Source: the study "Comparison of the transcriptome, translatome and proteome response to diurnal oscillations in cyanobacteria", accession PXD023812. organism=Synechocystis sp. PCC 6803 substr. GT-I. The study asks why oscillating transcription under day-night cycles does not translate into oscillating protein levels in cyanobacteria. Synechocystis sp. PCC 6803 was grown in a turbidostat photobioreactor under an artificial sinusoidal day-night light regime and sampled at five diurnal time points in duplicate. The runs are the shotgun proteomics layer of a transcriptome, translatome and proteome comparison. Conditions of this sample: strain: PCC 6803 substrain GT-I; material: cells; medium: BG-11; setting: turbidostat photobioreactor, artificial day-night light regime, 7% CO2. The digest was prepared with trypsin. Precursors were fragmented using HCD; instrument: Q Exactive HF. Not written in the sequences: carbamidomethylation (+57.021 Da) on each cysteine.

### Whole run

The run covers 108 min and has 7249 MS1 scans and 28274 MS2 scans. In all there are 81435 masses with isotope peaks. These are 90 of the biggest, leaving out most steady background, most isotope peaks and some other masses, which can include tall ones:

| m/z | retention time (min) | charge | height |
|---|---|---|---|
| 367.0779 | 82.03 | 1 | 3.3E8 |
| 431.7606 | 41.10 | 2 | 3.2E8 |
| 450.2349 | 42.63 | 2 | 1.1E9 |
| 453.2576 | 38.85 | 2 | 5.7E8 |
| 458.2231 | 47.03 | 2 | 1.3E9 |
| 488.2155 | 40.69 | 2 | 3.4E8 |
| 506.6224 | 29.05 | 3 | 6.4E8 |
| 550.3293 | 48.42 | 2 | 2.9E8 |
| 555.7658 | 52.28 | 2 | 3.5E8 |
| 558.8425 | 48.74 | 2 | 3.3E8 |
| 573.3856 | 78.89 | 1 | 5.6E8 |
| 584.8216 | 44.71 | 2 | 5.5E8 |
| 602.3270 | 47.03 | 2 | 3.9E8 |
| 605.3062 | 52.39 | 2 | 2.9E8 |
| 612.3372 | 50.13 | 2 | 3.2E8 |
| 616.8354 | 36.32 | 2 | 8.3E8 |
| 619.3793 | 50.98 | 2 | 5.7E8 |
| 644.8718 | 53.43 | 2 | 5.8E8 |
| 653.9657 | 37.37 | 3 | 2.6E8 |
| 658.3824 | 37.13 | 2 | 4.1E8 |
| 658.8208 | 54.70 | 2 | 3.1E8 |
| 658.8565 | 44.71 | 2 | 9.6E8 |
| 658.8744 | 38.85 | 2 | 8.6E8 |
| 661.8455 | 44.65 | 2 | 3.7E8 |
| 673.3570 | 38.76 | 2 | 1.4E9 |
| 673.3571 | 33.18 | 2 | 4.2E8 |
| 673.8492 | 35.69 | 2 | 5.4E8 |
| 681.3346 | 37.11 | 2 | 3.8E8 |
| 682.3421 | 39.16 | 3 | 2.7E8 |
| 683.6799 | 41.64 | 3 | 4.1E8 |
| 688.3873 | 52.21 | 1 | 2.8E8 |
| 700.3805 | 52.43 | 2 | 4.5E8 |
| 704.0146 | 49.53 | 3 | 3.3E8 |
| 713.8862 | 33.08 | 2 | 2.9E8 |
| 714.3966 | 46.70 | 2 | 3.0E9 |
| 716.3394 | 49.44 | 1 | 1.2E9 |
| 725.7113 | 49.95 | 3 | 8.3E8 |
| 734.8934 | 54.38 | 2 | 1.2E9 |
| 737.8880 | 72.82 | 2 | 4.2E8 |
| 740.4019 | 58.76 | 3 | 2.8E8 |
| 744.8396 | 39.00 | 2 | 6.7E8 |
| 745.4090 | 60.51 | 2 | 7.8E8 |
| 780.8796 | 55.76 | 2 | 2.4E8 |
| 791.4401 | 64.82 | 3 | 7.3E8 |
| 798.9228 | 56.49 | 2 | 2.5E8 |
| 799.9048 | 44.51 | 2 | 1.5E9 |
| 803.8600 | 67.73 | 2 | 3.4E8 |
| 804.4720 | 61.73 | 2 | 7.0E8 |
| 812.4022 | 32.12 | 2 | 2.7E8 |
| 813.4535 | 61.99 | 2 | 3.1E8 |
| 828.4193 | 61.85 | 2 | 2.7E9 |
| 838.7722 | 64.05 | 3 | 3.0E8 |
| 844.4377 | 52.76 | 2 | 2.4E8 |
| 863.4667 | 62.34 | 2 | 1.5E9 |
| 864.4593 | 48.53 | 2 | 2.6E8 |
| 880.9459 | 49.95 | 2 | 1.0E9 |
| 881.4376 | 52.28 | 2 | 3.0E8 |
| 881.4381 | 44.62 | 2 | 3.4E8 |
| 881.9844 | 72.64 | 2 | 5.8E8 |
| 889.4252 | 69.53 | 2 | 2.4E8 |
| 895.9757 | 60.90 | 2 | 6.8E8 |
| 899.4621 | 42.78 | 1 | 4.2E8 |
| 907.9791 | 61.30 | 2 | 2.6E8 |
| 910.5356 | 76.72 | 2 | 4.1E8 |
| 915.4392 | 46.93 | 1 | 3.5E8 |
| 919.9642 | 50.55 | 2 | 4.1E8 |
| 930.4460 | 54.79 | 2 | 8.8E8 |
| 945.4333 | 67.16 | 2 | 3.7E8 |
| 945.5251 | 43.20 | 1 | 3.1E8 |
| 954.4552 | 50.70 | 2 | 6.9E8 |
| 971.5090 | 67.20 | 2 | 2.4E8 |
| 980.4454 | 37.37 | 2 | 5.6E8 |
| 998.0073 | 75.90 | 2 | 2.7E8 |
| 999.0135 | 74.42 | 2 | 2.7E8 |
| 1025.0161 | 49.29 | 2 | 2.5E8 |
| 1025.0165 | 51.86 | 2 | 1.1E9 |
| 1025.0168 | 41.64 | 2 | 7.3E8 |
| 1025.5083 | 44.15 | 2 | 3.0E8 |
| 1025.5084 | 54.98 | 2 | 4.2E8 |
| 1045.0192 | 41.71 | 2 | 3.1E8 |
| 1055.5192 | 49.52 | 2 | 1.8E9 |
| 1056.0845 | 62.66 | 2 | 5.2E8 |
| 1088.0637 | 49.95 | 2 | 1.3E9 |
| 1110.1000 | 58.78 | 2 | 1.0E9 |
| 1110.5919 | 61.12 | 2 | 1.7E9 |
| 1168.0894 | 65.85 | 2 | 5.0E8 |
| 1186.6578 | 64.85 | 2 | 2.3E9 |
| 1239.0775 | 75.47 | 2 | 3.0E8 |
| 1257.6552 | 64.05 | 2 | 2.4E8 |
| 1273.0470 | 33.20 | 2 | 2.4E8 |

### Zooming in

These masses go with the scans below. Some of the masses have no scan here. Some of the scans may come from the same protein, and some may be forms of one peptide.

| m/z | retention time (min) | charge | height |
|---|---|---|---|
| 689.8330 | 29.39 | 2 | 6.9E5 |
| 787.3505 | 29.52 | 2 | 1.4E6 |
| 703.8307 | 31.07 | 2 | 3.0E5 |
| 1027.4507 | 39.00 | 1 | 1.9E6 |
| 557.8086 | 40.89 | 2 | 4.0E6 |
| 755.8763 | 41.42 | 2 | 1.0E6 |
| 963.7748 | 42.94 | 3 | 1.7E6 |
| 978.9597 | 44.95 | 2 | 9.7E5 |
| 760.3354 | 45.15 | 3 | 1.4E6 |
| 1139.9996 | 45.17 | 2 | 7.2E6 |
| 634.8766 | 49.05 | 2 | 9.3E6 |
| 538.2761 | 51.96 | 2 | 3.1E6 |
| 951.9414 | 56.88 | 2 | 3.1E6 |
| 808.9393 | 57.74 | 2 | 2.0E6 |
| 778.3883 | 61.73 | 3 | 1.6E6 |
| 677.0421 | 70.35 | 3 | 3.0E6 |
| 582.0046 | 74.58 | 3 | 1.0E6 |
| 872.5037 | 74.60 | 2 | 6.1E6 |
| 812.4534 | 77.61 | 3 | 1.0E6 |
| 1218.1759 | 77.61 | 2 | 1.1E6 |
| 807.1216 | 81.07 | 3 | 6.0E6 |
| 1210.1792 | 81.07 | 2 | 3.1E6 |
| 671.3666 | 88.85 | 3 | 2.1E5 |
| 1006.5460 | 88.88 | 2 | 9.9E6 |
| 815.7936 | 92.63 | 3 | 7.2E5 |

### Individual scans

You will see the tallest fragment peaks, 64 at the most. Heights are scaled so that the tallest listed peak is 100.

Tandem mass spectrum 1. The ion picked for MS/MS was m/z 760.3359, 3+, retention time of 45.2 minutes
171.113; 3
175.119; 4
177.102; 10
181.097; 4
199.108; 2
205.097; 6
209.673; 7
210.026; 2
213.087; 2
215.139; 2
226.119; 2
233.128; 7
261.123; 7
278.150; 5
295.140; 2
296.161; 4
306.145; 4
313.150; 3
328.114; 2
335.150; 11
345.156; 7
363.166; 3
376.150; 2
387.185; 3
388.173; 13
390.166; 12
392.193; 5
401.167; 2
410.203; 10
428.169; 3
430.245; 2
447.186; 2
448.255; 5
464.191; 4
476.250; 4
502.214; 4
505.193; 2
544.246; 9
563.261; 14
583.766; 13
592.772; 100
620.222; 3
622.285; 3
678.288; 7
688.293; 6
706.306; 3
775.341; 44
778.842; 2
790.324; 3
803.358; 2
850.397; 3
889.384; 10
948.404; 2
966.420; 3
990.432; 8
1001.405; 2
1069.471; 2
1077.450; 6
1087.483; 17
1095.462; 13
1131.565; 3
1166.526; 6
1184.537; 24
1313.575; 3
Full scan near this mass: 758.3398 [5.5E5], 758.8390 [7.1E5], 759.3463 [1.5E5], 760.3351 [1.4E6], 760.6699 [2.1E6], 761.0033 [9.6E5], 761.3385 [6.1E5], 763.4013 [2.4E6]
Leading candidate: GFTGIDDPYEPPTNPDVECR
ID confidence: 0.99
Protein: Probable adenylyl-sulfate kinase (cysC, P72940)
Assignments: {"internal GI": 171.11, "y1": 175.12, "a2": 177.10, "internal PT-H2O": 181.10, "internal PT": 199.11, "b2": 205.10, "internal DP": 213.09, "internal PY-CO": 233.13, "internal PY": 261.12, "a3": 278.15, "internal PTN-H2O": 295.14, "internal PPT": 296.16, "b3": 306.15, "internal PTN": 313.15, "internal DDP": 328.11, "y2": 335.15, "b4-H2O": 345.16, "b4": 363.17, "internal DPY": 376.15, "internal TGID": 387.19, "y6^2": 388.17, "internal PYE": 390.17, "internal GIDD": 401.17, "internal PPTN": 410.20, "a5": 448.26, "y3": 464.19, "b5": 476.25, "internal DPYE": 505.19, "y9^2": 544.25, "y4": 563.26, "y10-H2O^2": 583.77, "y10^2": 592.77, "internal PPTNPD": 622.29, "y5": 678.29, "b7-H2O": 688.29, "b7": 706.31, "y6": 775.34, "y13-NH3^2": 778.84, "b8": 803.36, "y7": 889.38, "b9-H2O": 948.40, "b9": 966.42, "y8": 990.43, "y9-H2O": 1069.47, "b10-H2O": 1077.45, "y9": 1087.48, "b10": 1095.46, "y10-H2O": 1166.53, "y10": 1184.54, "y11": 1313.58}

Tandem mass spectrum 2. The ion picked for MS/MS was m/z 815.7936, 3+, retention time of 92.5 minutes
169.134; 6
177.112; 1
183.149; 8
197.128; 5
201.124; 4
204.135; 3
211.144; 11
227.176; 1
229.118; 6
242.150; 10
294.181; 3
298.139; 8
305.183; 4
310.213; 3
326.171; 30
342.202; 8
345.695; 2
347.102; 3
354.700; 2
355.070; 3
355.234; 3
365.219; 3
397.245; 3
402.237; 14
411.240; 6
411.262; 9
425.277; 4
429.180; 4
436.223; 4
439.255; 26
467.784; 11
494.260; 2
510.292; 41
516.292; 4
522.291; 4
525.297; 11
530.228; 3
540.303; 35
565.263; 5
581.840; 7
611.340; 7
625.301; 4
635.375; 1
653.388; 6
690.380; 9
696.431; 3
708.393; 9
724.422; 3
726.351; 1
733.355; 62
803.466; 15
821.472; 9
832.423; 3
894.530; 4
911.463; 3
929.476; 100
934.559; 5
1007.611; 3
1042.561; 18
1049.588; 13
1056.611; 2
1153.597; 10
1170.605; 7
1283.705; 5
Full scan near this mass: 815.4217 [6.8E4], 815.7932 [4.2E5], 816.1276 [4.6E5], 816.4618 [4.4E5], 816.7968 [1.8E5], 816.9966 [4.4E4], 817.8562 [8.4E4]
Leading candidate: (+26.02)-LADIAPTILDILQLPVPAEMTGK
ID confidence: 0.85
Protein: 2,3-bisphosphoglycerate-independent phosphoglycerate mutase (gpmI, P74507)
Assignments: {"internal PV-CO": 169.13, "a2": 183.15, "internal PV": 197.13, "internal DI-CO": 201.12, "y2": 204.14, "b2": 211.14, "internal IL": 227.18, "internal DI": 229.12, "internal LQ": 242.15, "internal PVP": 294.18, "internal PAE": 298.14, "y3": 305.18, "internal LPV": 310.21, "b3": 326.17, "internal ILD": 342.20, "internal ILQ": 355.23, "internal PVPA": 365.22, "a4": 411.26, "internal PTIL": 425.28, "internal PAEM": 429.18, "y4": 436.22, "b4": 439.26, "internal PVPAE": 494.26, "b5": 510.29, "internal PAEMT": 530.23, "internal PTILD": 540.30, "y5": 565.26, "internal PVPAEM": 625.30, "internal PTILDI": 653.39, "b7-H2O": 690.38, "b7": 708.39, "y7": 733.36, "b8-H2O": 803.47, "b8": 821.47, "y8": 832.42, "y9-H2O": 911.46, "y9": 929.48, "b9": 934.56, "y10": 1042.56, "b10": 1049.59, "y11-NH3": 1153.60, "y12": 1283.71}

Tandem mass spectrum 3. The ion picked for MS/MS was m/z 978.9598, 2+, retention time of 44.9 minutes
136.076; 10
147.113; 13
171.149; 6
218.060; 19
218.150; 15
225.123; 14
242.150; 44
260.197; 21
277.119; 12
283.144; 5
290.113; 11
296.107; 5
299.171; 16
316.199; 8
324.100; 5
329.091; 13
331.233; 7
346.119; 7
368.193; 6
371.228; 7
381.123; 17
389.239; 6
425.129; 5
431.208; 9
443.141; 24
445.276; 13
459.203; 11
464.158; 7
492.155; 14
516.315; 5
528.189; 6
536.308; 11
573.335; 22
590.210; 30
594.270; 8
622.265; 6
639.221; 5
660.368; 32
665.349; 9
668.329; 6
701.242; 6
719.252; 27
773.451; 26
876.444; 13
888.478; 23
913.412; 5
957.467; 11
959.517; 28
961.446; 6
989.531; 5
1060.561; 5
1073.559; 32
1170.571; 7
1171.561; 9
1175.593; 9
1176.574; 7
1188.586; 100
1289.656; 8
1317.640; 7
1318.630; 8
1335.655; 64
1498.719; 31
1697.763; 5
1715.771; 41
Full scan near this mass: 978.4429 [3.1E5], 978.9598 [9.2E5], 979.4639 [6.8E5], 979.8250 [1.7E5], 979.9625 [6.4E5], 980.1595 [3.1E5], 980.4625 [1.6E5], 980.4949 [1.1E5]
Leading candidate: LQGCYFN(+0.98)NADLSGANLAK
ID confidence: 0.95
Protein: Sll0414 protein (sll0414, Q55112)
Assignments: {"immonium Y": 136.08, "y1": 147.11, "internal GC": 218.06, "y2": 218.15, "b2-NH3": 225.12, "b2": 242.15, "internal CY-CO": 296.11, "b3": 299.17, "internal CY": 324.10, "y3": 331.23, "internal QGC": 346.12, "internal GCY": 381.12, "a4": 431.21, "y4": 445.28, "b4": 459.20, "y5": 516.32, "internal GCYF": 528.19, "y6": 573.34, "a5": 594.27, "b5": 622.27, "y7": 660.37, "y13^2": 668.33, "y8": 773.45, "y9": 888.48, "y17-H2O^2": 913.41, "y10": 959.52, "y11": 1073.56, "y12-H2O": 1170.57, "y12-NH3": 1171.56, "y12": 1188.59, "y13-H2O": 1317.64, "y13-NH3": 1318.63, "y13": 1335.66, "y14": 1498.72, "y16-H2O": 1697.76, "y16": 1715.77}

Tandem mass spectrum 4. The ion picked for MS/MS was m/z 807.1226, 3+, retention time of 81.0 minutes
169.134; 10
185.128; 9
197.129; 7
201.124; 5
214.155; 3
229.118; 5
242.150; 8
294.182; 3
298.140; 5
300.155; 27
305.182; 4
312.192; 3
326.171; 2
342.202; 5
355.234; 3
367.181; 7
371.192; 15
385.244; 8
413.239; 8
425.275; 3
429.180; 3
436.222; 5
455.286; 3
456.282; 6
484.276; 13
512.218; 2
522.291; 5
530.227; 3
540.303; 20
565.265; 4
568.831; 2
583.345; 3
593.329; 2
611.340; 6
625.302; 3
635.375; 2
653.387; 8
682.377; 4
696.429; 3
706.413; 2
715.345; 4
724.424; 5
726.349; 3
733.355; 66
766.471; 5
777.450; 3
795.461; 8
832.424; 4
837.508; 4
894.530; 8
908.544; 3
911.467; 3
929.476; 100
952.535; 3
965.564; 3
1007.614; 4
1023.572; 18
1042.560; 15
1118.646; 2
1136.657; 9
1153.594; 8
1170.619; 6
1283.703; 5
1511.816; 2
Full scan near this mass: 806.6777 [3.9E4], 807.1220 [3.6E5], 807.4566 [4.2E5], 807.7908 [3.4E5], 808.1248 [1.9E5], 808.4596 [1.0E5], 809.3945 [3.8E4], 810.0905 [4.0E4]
Relative to scan 2, the neutral mass is about 26.01 Da lighter. Shared peaks include scan 2's y3, y4, y5, y7, y8, y9, y10 and y12. Moved by the same mass: that scan's b2 to 185.13, b3 to 300.16, b4 to 413.24, b5 to 484.28, b7 to 682.38.
Leading candidate: LADIAPTILDILQLPVPAEMTGK
ID confidence: 0.99
Protein: 2,3-bisphosphoglycerate-independent phosphoglycerate mutase (gpmI, P74507)
Assignments: {"internal PV-CO": 169.13, "b2": 185.13, "internal PV": 197.13, "internal DI-CO": 201.12, "internal LQ-CO": 214.16, "internal DI": 229.12, "internal LQ": 242.15, "internal PVP": 294.18, "internal PAE": 298.14, "b3": 300.16, "y3": 305.18, "internal PTI": 312.19, "internal ILD": 342.20, "internal ILQ": 355.23, "y7^2": 367.18, "internal ADIA": 371.19, "a4": 385.24, "b4": 413.24, "internal PTIL": 425.28, "internal PAEM": 429.18, "y4": 436.22, "internal ILDI": 455.29, "a5": 456.28, "b5": 484.28, "internal PAEMT": 530.23, "internal PTILD": 540.30, "y5": 565.27, "internal PVPAEM": 625.30, "internal PTILDI": 653.39, "b7": 682.38, "y7-H2O": 715.35, "y7": 733.36, "b8-H2O": 777.45, "b8": 795.46, "y8": 832.42, "b9": 908.54, "y9-H2O": 911.47, "y9": 929.48, "b10": 1023.57, "y10": 1042.56, "b11-H2O": 1118.65, "b11": 1136.66, "y11-NH3": 1153.59, "y11": 1170.62, "y12": 1283.70, "y14": 1511.82}

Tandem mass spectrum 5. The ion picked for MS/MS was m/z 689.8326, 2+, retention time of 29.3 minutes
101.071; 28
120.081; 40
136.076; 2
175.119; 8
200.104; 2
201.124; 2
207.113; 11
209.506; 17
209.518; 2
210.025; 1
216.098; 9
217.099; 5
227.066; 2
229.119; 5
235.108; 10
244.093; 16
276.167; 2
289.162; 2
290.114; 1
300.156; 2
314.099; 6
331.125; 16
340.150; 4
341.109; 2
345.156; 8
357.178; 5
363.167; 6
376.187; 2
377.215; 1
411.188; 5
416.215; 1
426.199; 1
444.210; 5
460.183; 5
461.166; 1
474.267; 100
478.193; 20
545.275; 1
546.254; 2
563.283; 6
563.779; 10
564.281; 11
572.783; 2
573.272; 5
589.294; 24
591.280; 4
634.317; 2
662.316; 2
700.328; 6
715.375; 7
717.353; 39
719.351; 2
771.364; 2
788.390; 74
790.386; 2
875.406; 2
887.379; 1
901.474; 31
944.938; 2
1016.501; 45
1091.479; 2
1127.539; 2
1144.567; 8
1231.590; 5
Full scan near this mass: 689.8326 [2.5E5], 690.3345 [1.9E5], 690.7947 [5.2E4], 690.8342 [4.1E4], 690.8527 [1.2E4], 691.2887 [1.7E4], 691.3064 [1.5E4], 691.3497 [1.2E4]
Leading candidate: FSQDLAQDPTTR
ID confidence: 0.99
Protein: Photosystem I P700 chlorophyll a apoprotein A2 (psaB, P29255)
Assignments: {"immonium Q": 101.07, "immonium F": 120.08, "y1": 175.12, "internal AQ": 200.10, "internal DL-CO": 201.12, "a2": 207.11, "internal SQ": 216.10, "b2-H2O": 217.10, "internal DL": 229.12, "b2": 235.11, "internal QD": 244.09, "y2": 276.17, "internal DLA": 300.16, "internal SQD": 331.13, "b3-H2O": 345.16, "internal QDL": 357.18, "b3": 363.17, "y3": 377.22, "internal SQDL": 444.21, "b4-H2O": 460.18, "b4-NH3": 461.17, "y4": 474.27, "b4": 478.19, "a5": 563.28, "y10-H2O^2": 563.78, "y10-H2O^2 isotope": 564.28, "y10^2": 572.78, "b5-H2O": 573.27, "y5": 589.29, "b5": 591.28, "a6": 634.32, "b6": 662.32, "y6-NH3": 700.33, "y6": 717.35, "y7-NH3": 771.36, "y7": 788.39, "y8": 901.47, "y9": 1016.50, "y10-NH3": 1127.54, "y10": 1144.57, "y11": 1231.59}

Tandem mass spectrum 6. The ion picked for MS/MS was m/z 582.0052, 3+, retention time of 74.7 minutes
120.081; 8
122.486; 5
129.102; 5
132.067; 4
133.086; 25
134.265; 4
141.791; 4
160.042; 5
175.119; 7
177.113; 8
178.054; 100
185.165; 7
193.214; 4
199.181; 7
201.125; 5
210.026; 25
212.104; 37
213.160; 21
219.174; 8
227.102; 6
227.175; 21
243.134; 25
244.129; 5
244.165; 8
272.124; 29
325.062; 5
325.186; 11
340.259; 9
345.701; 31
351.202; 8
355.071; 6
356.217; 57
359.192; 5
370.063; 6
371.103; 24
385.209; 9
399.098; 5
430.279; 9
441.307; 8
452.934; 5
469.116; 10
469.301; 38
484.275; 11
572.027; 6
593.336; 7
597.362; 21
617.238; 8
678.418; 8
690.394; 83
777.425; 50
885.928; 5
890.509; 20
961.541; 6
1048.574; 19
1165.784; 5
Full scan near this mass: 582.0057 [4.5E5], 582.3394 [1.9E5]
Leading candidate: N(+0.98)GVIVLVSAISPYAAIR
ID confidence: 0.95
Protein: Probable adenylyl-sulfate kinase (cysC, P72940)
Assignments: {"y1": 175.12, "a3": 244.13, "b3": 272.12, "y6^2": 345.70, "internal SAIS": 359.19, "b4": 385.21, "y4": 430.28, "b5": 484.28, "y5": 593.34, "b6": 597.36, "b7-H2O": 678.42, "y6": 690.39, "y7": 777.43, "y8": 890.51, "y9": 961.54, "y10": 1048.57}

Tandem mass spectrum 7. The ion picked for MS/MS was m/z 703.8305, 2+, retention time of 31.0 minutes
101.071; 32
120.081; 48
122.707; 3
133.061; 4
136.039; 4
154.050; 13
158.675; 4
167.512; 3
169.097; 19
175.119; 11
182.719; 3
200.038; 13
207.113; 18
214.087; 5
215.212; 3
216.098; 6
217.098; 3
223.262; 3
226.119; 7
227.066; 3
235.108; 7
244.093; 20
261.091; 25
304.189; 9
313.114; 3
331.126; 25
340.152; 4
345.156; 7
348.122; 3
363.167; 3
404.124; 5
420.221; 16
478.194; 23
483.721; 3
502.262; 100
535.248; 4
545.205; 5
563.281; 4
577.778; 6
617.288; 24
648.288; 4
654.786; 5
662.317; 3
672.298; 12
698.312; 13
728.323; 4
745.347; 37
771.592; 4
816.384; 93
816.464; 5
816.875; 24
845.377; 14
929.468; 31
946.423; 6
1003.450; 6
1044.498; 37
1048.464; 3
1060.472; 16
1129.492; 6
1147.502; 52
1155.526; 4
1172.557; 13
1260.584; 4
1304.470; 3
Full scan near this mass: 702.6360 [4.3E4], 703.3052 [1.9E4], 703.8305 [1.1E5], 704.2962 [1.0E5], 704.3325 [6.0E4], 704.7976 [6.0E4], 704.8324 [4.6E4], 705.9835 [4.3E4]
Leading candidate: FSQDLAQDPT(+27.99)TR
ID confidence: 0.45
Not ruled out: FSQDLAQDPTT(+27.99)R (0.45)
Protein: Photosystem I P700 chlorophyll a apoprotein A2 (psaB, P29255)
Assignments, taking the likeliest candidate: {"immonium Q": 101.07, "immonium F": 120.08, "y1": 175.12, "a2": 207.11, "internal SQ": 216.10, "b2-H2O": 217.10, "b2": 235.11, "internal QD": 244.09, "internal SQD-H2O": 313.11, "internal SQD": 331.13, "b3-H2O": 345.16, "b3": 363.17, "b4": 478.19, "y4": 502.26, "y10-H2O^2": 577.78, "y5": 617.29, "b6": 662.32, "y6-NH3": 728.32, "y6": 745.35, "y7": 816.38, "y8": 929.47, "y9": 1044.50, "y10-NH3": 1155.53, "y10": 1172.56}

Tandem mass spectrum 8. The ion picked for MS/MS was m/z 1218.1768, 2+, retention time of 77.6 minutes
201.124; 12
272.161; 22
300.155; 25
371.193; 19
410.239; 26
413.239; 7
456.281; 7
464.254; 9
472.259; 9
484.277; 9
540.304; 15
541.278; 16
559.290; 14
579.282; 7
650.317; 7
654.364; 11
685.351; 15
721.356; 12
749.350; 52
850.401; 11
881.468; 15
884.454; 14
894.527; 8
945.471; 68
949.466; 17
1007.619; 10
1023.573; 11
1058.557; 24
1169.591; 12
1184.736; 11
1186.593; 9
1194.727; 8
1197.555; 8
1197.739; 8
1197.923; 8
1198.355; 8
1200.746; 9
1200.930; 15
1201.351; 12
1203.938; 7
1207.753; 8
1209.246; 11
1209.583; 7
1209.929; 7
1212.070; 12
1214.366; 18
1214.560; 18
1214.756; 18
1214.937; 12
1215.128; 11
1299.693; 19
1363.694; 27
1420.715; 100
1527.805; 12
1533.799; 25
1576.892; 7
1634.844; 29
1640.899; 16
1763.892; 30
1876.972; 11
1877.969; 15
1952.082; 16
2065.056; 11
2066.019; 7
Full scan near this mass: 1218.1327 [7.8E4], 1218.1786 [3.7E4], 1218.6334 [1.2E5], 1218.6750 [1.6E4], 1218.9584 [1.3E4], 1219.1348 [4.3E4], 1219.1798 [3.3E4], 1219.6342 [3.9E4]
Relative to scan 4, this peptide measures about 15.99 Da heavier. Shared peaks include that scan's b3, b4, b5 and b10. Moved by the same mass: scan 4's y7 to 749.35, y9 to 945.47, y10 to 1058.56, y12 to 1299.69, y14 to 1527.81.
Leading candidate: LADIAPTILDILQLPVPAEM(+15.99)TGK
ID confidence: 0.99
Protein: 2,3-bisphosphoglycerate-independent phosphoglycerate mutase (gpmI, P74507)
Assignments: {"a3": 272.16, "b3": 300.16, "internal ADIA": 371.19, "b4": 413.24, "a5": 456.28, "b5": 484.28, "internal PTILD": 540.30, "y7-CH4SO": 685.35, "y7": 749.35, "y9-CH4SO": 881.47, "y9": 945.47, "b10": 1023.57, "y10": 1058.56, "y11-NH3": 1169.59, "y12": 1299.69, "y14": 1527.81, "y15-CH4SO": 1576.89, "y15": 1640.90, "y18": 1952.08}
Likely also present: SIAVGMIETLGFPAVVEAADSMVK, 2+, precursor 1218.13. Ions: b2 201.12, y4 464.25, b6 559.29, y5 579.28, y6 650.32, y7 721.36, y8 850.40, y9 949.47, y13 1363.69, y14 1420.72, y15 1533.80, y16 1634.84, y17 1763.89, y18 1876.97

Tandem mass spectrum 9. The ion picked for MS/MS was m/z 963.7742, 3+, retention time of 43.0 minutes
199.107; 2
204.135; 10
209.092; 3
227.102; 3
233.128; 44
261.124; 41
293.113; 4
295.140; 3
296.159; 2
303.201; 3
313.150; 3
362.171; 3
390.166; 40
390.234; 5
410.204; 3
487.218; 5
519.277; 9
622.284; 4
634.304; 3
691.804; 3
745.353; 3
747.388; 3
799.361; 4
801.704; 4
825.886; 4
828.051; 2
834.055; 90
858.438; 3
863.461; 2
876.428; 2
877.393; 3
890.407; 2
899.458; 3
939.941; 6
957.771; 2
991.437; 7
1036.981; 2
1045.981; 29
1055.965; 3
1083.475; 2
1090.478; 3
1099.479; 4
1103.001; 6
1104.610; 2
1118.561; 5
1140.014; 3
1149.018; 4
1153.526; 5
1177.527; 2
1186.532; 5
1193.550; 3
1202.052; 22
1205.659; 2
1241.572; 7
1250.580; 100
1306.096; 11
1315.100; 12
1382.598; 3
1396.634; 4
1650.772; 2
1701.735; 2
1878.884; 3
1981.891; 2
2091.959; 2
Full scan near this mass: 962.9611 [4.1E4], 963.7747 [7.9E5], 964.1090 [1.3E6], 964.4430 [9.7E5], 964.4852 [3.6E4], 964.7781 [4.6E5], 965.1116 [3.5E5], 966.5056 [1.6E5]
Leading candidate: PYEPPTNPDVECRTDLEELDESVGK
ID confidence: 0.99
Protein: Probable adenylyl-sulfate kinase (cysC, P72940)
Assignments: {"internal PT": 199.11, "y2": 204.14, "internal EP-H2O": 209.09, "internal EP": 227.10, "a2": 233.13, "b2": 261.12, "internal YE": 293.11, "internal PTN-H2O": 295.14, "internal PPT": 296.16, "y3": 303.20, "internal PTN": 313.15, "a3": 362.17, "b3": 390.17, "y4": 390.23, "internal PPTN": 410.20, "b4": 487.22, "y5": 519.28, "internal PPTNPD": 622.28, "y6": 634.30, "y7": 747.39, "b7": 799.36, "y14^2": 825.89, "y22^3": 834.06, "y8": 876.43, "y15^2": 890.41, "y16^2": 939.94, "precursor-H2O^3": 957.77, "y18-H2O^2": 1036.98, "y18^2": 1045.98, "y19^2": 1103.00, "y10": 1118.56, "y20^2": 1153.53, "y21-NH3^2": 1193.55, "y21^2": 1202.05, "y22-H2O^2": 1241.57, "y22^2": 1250.58, "y23-H2O^2": 1306.10, "y23^2": 1315.10, "y24^2": 1396.63, "y14": 1650.77, "y16": 1878.88}

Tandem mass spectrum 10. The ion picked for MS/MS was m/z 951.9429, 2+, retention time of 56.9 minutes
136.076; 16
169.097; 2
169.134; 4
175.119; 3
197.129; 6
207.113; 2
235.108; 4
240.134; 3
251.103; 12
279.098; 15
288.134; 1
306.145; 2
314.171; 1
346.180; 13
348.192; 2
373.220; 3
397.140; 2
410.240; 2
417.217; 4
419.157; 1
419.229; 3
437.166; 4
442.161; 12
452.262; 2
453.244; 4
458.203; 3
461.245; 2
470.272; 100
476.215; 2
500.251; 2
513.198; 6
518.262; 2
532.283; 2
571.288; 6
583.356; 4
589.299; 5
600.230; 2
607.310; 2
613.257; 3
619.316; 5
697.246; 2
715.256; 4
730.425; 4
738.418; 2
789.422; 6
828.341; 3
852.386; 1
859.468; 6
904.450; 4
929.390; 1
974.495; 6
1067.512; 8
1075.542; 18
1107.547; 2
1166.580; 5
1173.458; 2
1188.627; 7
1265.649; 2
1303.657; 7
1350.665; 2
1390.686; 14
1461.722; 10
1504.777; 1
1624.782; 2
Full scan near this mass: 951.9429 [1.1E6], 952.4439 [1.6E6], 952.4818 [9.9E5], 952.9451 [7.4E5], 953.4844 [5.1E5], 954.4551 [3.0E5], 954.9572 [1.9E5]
Leading candidate: DYYASDITDEFIPPTR
ID confidence: 0.99
Protein: 2,3-bisphosphoglycerate-independent phosphoglycerate mutase (gpmI, P74507)
Assignments: {"immonium Y": 136.08, "y1": 175.12, "internal YA-CO": 207.11, "internal YA": 235.11, "a2": 251.10, "b2": 279.10, "y3": 373.22, "internal YASD": 437.17, "b3": 442.16, "y4-H2O": 452.26, "y4-NH3": 453.24, "y4": 470.27, "b4": 513.20, "y5": 583.36, "b5": 600.23, "b6-H2O": 697.25, "b6": 715.26, "y6": 730.43, "b7": 828.34, "y7": 859.47, "b8": 929.39, "y8": 974.50, "y9": 1075.54, "b10": 1173.46, "y10": 1188.63, "y11": 1303.66, "y12": 1390.69, "y13": 1461.72, "y14": 1624.78}

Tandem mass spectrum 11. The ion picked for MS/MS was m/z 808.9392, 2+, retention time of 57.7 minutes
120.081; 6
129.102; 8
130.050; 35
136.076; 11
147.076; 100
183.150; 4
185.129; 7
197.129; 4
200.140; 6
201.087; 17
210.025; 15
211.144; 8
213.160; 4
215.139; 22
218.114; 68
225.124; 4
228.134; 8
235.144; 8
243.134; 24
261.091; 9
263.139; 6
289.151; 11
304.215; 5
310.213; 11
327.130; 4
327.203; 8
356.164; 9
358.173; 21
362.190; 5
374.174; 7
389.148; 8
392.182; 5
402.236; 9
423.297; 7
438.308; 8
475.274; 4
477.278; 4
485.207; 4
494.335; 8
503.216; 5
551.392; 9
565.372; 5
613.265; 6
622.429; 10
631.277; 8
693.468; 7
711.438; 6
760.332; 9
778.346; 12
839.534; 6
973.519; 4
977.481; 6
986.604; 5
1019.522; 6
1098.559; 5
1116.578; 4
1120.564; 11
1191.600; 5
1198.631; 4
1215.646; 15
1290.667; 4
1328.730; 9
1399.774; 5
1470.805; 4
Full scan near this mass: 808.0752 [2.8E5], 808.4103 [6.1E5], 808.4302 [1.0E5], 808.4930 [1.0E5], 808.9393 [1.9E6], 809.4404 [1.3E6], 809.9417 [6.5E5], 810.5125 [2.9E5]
Leading candidate: ELMEQFKPLVLAAQ
ID confidence: 0.99
Protein: Monophosphatase (sll1329, P74542)
Assignments: {"immonium F": 120.08, "y1-NH3": 130.05, "y1": 147.08, "internal PL-CO": 183.15, "internal LA": 185.13, "y2-NH3": 201.09, "internal PL": 211.14, "internal LV": 213.16, "a2": 215.14, "y2": 218.11, "b2-H2O": 225.12, "b2": 243.13, "internal ME": 261.09, "y3": 289.15, "internal PLV": 310.21, "b3-H2O": 356.16, "b3": 374.17, "internal MEQ": 389.15, "y4": 402.24, "internal PLVL": 423.30, "internal KPLV": 438.31, "b4-H2O": 485.21, "internal PLVLA": 494.34, "b4": 503.22, "internal PLVLAA": 565.37, "b5-H2O": 613.27, "b5": 631.28, "y7": 711.44, "b6-H2O": 760.33, "b6": 778.35, "y8": 839.53, "y9": 986.60, "b9-H2O": 1098.56, "b9": 1116.58, "b10": 1215.65, "b11": 1328.73, "b12": 1399.77, "b13": 1470.81}

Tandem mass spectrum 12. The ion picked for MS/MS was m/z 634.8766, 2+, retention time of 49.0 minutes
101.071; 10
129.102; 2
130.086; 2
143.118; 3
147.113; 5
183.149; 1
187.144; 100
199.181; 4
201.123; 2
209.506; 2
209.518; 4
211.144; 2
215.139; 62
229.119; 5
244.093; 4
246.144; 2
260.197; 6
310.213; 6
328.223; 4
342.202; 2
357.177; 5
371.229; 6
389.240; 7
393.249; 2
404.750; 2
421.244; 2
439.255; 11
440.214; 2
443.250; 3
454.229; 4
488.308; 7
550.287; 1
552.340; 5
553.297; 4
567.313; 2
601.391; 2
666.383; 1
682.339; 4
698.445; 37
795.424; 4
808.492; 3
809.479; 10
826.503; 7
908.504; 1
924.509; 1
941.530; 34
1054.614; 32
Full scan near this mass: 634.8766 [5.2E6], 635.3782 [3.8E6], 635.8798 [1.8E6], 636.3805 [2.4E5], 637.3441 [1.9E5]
Leading candidate: TLIDQPLVEIK
ID confidence: 0.99
Protein: 2,3-bisphosphoglycerate-independent phosphoglycerate mutase (gpmI, P74507)
Assignments: {"immonium Q": 101.07, "y1-H2O": 129.10, "y1-NH3": 130.09, "y1": 147.11, "internal PL-CO": 183.15, "a2": 187.14, "internal ID-CO": 201.12, "internal PL": 211.14, "b2": 215.14, "internal ID": 229.12, "internal DQ": 244.09, "y2": 260.20, "b3-H2O": 310.21, "b3": 328.22, "internal LID": 342.20, "internal IDQ": 357.18, "y3-H2O": 371.23, "y3": 389.24, "y7-H2O^2": 404.75, "internal PLVE": 439.26, "b4": 443.25, "internal IDQP": 454.23, "y4": 488.31, "internal PLVEI": 552.34, "b5-H2O": 553.30, "y5": 601.39, "y6": 698.45, "y7-H2O": 808.49, "y7-NH3": 809.48, "y7": 826.50, "y8-NH3": 924.51, "y8": 941.53, "y9": 1054.61}

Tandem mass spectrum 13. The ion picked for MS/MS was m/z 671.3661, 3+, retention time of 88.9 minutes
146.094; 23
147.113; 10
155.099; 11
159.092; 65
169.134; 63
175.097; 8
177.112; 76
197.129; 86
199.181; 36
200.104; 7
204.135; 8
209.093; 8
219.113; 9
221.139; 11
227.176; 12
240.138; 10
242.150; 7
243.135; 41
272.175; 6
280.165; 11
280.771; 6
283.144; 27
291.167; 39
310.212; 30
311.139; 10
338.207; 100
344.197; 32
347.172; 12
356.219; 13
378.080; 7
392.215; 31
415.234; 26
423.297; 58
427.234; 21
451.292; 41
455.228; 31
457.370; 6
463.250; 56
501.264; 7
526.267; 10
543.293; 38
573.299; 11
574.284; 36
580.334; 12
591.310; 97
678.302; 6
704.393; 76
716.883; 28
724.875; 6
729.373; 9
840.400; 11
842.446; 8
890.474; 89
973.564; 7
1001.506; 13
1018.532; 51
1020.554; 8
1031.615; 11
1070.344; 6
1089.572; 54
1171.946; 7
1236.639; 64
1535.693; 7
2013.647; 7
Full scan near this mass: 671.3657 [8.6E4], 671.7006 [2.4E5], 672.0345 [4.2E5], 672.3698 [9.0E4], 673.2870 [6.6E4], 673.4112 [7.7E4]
Leading candidate: (-17.03)-QILIEPVFAQWIQATSGK
ID confidence: 0.99
Protein: Photosystem I P700 chlorophyll a apoprotein A2 (psaB, P29255)
Assignments: {"y1": 147.11, "immonium W": 159.09, "a2": 197.13, "internal IL-CO": 199.18, "internal AQ": 200.10, "y2": 204.14, "internal FA": 219.11, "internal IL": 227.18, "internal IQ": 242.15, "internal IE": 243.14, "y3": 291.17, "a3": 310.21, "b3": 338.21, "internal PVF": 344.20, "internal FAQ": 347.17, "internal LIE": 356.22, "y4": 392.22, "internal PVFA": 415.23, "a4": 423.30, "b4": 451.29, "y5": 463.25, "internal PVFAQ": 543.29, "y6-H2O": 573.30, "y6-NH3": 574.28, "b5": 580.33, "y6": 591.31, "y7": 704.39, "y13^2": 716.88, "internal PVFAQW": 729.37, "y8": 890.47, "y9-NH3": 1001.51, "y9": 1018.53, "y10": 1089.57, "y11": 1236.64}

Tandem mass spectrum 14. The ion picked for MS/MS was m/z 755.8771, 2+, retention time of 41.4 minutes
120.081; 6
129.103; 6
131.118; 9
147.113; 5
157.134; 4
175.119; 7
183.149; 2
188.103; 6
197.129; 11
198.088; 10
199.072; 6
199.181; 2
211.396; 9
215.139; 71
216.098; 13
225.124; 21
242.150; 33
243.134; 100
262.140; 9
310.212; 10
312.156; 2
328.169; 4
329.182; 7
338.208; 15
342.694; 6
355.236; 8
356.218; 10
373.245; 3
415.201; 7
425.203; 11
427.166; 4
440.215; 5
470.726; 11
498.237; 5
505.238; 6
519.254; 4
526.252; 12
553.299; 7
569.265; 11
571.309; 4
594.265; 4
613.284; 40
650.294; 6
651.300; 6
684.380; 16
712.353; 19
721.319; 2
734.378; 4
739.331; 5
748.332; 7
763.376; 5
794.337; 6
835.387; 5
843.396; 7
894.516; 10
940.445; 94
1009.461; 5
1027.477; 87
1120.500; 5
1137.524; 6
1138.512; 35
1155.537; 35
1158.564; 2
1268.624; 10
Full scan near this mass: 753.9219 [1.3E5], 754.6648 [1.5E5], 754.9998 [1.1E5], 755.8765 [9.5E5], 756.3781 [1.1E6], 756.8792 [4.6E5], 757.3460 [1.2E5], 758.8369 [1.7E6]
Leading candidate: ELIQSPMVSTYDK
ID confidence: 0.99
Protein: 2,3-bisphosphoglycerate-independent phosphoglycerate mutase (gpmI, P74507)
Assignments: {"y1-H2O": 129.10, "y1": 147.11, "internal QS-CO": 188.10, "internal QS-H2O": 198.09, "a2": 215.14, "internal QS": 216.10, "b2-H2O": 225.12, "internal IQ": 242.15, "b2": 243.13, "y2": 262.14, "internal PMV": 328.17, "internal IQS": 329.18, "b3-H2O": 338.21, "internal LIQ": 355.24, "b3": 356.22, "internal SPMV": 415.20, "y3": 425.20, "y8^2": 470.73, "y9-H2O^2": 505.24, "y4": 526.25, "b5-H2O": 553.30, "y10-H2O^2": 569.27, "b5": 571.31, "y5": 613.28, "y6": 712.35, "y7": 843.40, "y8": 940.45, "y9-H2O": 1009.46, "y9": 1027.48, "y10-H2O": 1137.52, "y10-NH3": 1138.51, "y10": 1155.54, "y11": 1268.62}

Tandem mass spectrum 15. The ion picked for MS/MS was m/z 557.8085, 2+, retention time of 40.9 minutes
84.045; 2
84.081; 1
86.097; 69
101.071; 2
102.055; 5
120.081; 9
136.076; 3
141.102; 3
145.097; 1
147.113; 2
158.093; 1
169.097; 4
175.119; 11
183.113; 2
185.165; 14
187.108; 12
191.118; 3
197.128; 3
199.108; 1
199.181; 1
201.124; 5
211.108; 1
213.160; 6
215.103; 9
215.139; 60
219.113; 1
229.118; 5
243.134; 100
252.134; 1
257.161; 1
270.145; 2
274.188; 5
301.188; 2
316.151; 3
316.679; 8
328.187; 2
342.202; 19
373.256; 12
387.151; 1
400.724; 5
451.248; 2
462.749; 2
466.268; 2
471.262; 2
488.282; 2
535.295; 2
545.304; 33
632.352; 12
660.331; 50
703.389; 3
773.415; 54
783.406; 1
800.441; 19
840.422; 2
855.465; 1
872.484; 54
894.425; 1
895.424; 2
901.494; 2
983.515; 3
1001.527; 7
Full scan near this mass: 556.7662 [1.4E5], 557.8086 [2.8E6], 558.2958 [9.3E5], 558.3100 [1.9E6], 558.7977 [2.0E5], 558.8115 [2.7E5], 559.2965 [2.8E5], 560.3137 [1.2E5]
Leading candidate: LEVLDGDVVR
ID confidence: 0.99
Protein: Probable adenylyl-sulfate kinase (cysC, P72940)
Assignments: {"immonium E-H2O": 84.05, "immonium L/I": 86.10, "immonium E": 102.06, "y1-NH3": 158.09, "y1": 175.12, "internal VL-CO": 185.17, "internal DV-CO": 187.11, "internal EV-CO": 201.12, "internal EV-H2O": 211.11, "internal VL": 213.16, "internal DV": 215.10, "a2": 215.14, "internal EV": 229.12, "b2": 243.13, "y2-NH3": 257.16, "y2": 274.19, "internal VLD": 328.19, "b3": 342.20, "y3": 373.26, "internal DGDV": 387.15, "y4": 488.28, "y5": 545.30, "y6": 660.33, "y7": 773.42, "y8-NH3": 855.47, "y8": 872.48, "y9-H2O": 983.52, "y9": 1001.53}

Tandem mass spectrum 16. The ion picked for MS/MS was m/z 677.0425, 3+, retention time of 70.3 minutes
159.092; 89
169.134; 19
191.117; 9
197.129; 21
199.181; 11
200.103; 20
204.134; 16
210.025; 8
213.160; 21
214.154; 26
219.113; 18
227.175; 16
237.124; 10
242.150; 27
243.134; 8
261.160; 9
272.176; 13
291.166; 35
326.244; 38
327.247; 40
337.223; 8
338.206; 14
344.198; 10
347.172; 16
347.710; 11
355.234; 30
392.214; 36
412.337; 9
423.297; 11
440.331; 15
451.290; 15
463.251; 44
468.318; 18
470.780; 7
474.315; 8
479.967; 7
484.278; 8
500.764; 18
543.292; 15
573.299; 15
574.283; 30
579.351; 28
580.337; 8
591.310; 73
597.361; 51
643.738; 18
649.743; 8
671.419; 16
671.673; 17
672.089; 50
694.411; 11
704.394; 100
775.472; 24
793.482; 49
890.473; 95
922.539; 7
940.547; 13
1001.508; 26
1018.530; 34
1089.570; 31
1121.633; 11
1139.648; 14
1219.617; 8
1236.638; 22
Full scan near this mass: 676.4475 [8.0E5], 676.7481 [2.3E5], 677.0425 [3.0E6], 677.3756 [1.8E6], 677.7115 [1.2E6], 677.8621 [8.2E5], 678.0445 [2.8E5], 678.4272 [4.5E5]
Compared with scan 13, the neutral mass is about 17.03 Da heavier. Shared peaks include scan 13's y4, y5, y6, y7, y8, y9, y10 and y11. Moved by the same mass: that scan's b3 to 355.23, b4 to 468.32, b5 to 597.36.
Leading candidate: QILIEPVFAQWIQATSGK
ID confidence: 0.99
Protein: Photosystem I P700 chlorophyll a apoprotein A2 (psaB, P29255)
Assignments: {"immonium W": 159.09, "internal PV-CO": 169.13, "internal FA-CO": 191.12, "internal PV": 197.13, "internal IL-CO": 199.18, "internal AQ": 200.10, "y2": 204.13, "a2": 214.15, "internal FA": 219.11, "internal IL": 227.18, "b2": 242.15, "internal IE": 243.13, "y3": 291.17, "b3-H2O": 337.22, "b3-NH3": 338.21, "internal PVF": 344.20, "internal FAQ": 347.17, "b3": 355.23, "y4": 392.21, "b4-NH3": 451.29, "y5": 463.25, "b4": 468.32, "y9-H2O^2": 500.76, "internal PVFAQ": 543.29, "y6-H2O": 573.30, "y6-NH3": 574.28, "b5-H2O": 579.35, "b5-NH3": 580.34, "y6": 591.31, "b5": 597.36, "b6": 694.41, "y7": 704.39, "b7-H2O": 775.47, "b7": 793.48, "y8": 890.47, "b8-H2O": 922.54, "b8": 940.55, "y9-NH3": 1001.51, "y9": 1018.53, "y10": 1089.57, "b10-H2O": 1121.63, "b10": 1139.65, "y11-NH3": 1219.62, "y11": 1236.64}

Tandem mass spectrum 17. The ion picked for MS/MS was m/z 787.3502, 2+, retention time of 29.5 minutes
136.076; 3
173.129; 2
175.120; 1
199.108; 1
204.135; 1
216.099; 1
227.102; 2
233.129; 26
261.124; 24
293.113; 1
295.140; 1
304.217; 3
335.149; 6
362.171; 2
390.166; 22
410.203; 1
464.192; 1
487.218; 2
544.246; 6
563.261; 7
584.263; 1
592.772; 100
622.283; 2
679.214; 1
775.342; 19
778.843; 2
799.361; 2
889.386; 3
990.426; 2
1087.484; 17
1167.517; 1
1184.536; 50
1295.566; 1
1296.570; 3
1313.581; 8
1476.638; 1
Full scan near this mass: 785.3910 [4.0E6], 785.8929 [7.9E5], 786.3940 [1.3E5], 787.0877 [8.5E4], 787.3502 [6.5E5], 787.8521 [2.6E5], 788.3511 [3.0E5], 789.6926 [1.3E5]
Compared with scan 1, the neutral mass is about 705.30 Da lighter. Recurring here: scan 1's y6, y7, y8, y9, y9^2, y10, y10^2 and y11. Moved by the same mass: that scan's b9 to 261.12 (b2 here), b10 to 390.17 (b3 here).
Leading candidate: PYEPPTNPDVECR
ID confidence: 0.99
Protein: Probable adenylyl-sulfate kinase (cysC, P72940)
Assignments: {"immonium Y": 136.08, "y1": 175.12, "internal PT": 199.11, "internal TN": 216.10, "internal EP": 227.10, "a2": 233.13, "b2": 261.12, "internal YE": 293.11, "y2": 335.15, "a3": 362.17, "b3": 390.17, "internal PPTN": 410.20, "y3": 464.19, "b4": 487.22, "y9^2": 544.25, "y4": 563.26, "y10^2": 592.77, "internal PPTNPD": 622.28, "y6": 775.34, "precursor-NH3^2": 778.84, "b7": 799.36, "y7": 889.39, "y8": 990.43, "y9": 1087.48, "y10-NH3": 1167.52, "y10": 1184.54, "y11-H2O": 1295.57, "y11": 1313.58, "y12": 1476.64}

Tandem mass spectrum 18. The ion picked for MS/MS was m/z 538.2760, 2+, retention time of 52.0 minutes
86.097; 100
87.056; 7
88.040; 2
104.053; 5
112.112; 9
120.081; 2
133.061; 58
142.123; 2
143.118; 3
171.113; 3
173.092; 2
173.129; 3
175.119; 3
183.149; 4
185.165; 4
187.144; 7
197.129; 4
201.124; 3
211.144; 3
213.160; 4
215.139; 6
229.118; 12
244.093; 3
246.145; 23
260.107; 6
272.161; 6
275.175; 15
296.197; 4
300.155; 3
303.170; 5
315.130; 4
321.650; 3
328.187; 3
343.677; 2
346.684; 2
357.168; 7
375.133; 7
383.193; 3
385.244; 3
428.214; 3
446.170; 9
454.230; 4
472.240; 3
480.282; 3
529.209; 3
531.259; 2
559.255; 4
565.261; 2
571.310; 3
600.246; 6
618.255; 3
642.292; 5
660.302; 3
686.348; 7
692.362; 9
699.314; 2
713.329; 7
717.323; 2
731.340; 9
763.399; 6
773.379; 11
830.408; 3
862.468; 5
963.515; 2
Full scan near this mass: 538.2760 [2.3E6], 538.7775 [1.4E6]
Leading candidate: no reliable match

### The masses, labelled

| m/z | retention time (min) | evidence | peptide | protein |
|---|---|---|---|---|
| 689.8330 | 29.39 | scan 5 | FSQDLAQDPTTR | psaB |
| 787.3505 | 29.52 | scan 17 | PYEPPTNPDVECR | cysC |
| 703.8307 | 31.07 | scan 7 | FSQDLAQDPT(+27.99)TR (site uncertain) | psaB |
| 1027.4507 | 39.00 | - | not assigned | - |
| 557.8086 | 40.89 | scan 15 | LEVLDGDVVR | cysC |
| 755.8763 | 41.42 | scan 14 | ELIQSPMVSTYDK | gpmI |
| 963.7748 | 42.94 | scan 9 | PYEPPTNPDVECRTDLEELDESVGK | cysC |
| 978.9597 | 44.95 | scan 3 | LQGCYFN(+0.98)NADLSGANLAK | Sll0414 protein (Q55112) |
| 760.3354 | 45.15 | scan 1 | GFTGIDDPYEPPTNPDVECR | cysC |
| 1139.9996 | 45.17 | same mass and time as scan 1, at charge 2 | GFTGIDDPYEPPTNPDVECR | cysC |
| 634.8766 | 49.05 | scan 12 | TLIDQPLVEIK | gpmI |
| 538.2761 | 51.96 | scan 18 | not assigned | - |
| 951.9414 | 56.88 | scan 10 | DYYASDITDEFIPPTR | gpmI |
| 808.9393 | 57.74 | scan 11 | ELMEQFKPLVLAAQ | Monophosphatase (P74542) |
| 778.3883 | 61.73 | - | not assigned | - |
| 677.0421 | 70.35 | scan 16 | QILIEPVFAQWIQATSGK | psaB |
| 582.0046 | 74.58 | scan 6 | N(+0.98)GVIVLVSAISPYAAIR | cysC |
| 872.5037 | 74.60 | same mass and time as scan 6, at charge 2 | N(+0.98)GVIVLVSAISPYAAIR | cysC |
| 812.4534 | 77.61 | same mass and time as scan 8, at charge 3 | LADIAPTILDILQLPVPAEM(+15.99)TGK | gpmI |
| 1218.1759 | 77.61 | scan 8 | LADIAPTILDILQLPVPAEM(+15.99)TGK | gpmI |
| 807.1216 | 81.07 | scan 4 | LADIAPTILDILQLPVPAEMTGK | gpmI |
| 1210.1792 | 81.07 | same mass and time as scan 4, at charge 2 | LADIAPTILDILQLPVPAEMTGK | gpmI |
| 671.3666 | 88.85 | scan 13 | (-17.03)-QILIEPVFAQWIQATSGK | psaB |
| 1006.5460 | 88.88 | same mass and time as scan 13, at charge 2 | (-17.03)-QILIEPVFAQWIQATSGK | psaB |
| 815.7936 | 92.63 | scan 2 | (+26.02)-LADIAPTILDILQLPVPAEMTGK | gpmI |

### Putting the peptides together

- Scans 1, 6, 9, 15 and 17: 5 peptides of Probable adenylyl-sulfate kinase (cysC, P72940). These scans cover residues 36-45, 76-92 and 133-164 of its 177 residues.
- Scans 2, 4, 8, 10, 12 and 14: 4 peptides of 2,3-bisphosphoglycerate-independent phosphoglycerate mutase (gpmI, P74507). These scans cover residues 225-240, 353-365 and 489-522 of its 532 residues.
- Scans 5, 7, 13 and 16: 2 peptides of Photosystem I P700 chlorophyll a apoprotein A2 (psaB, P29255). These scans cover residues 8-19 and 450-467 of its 731 residues.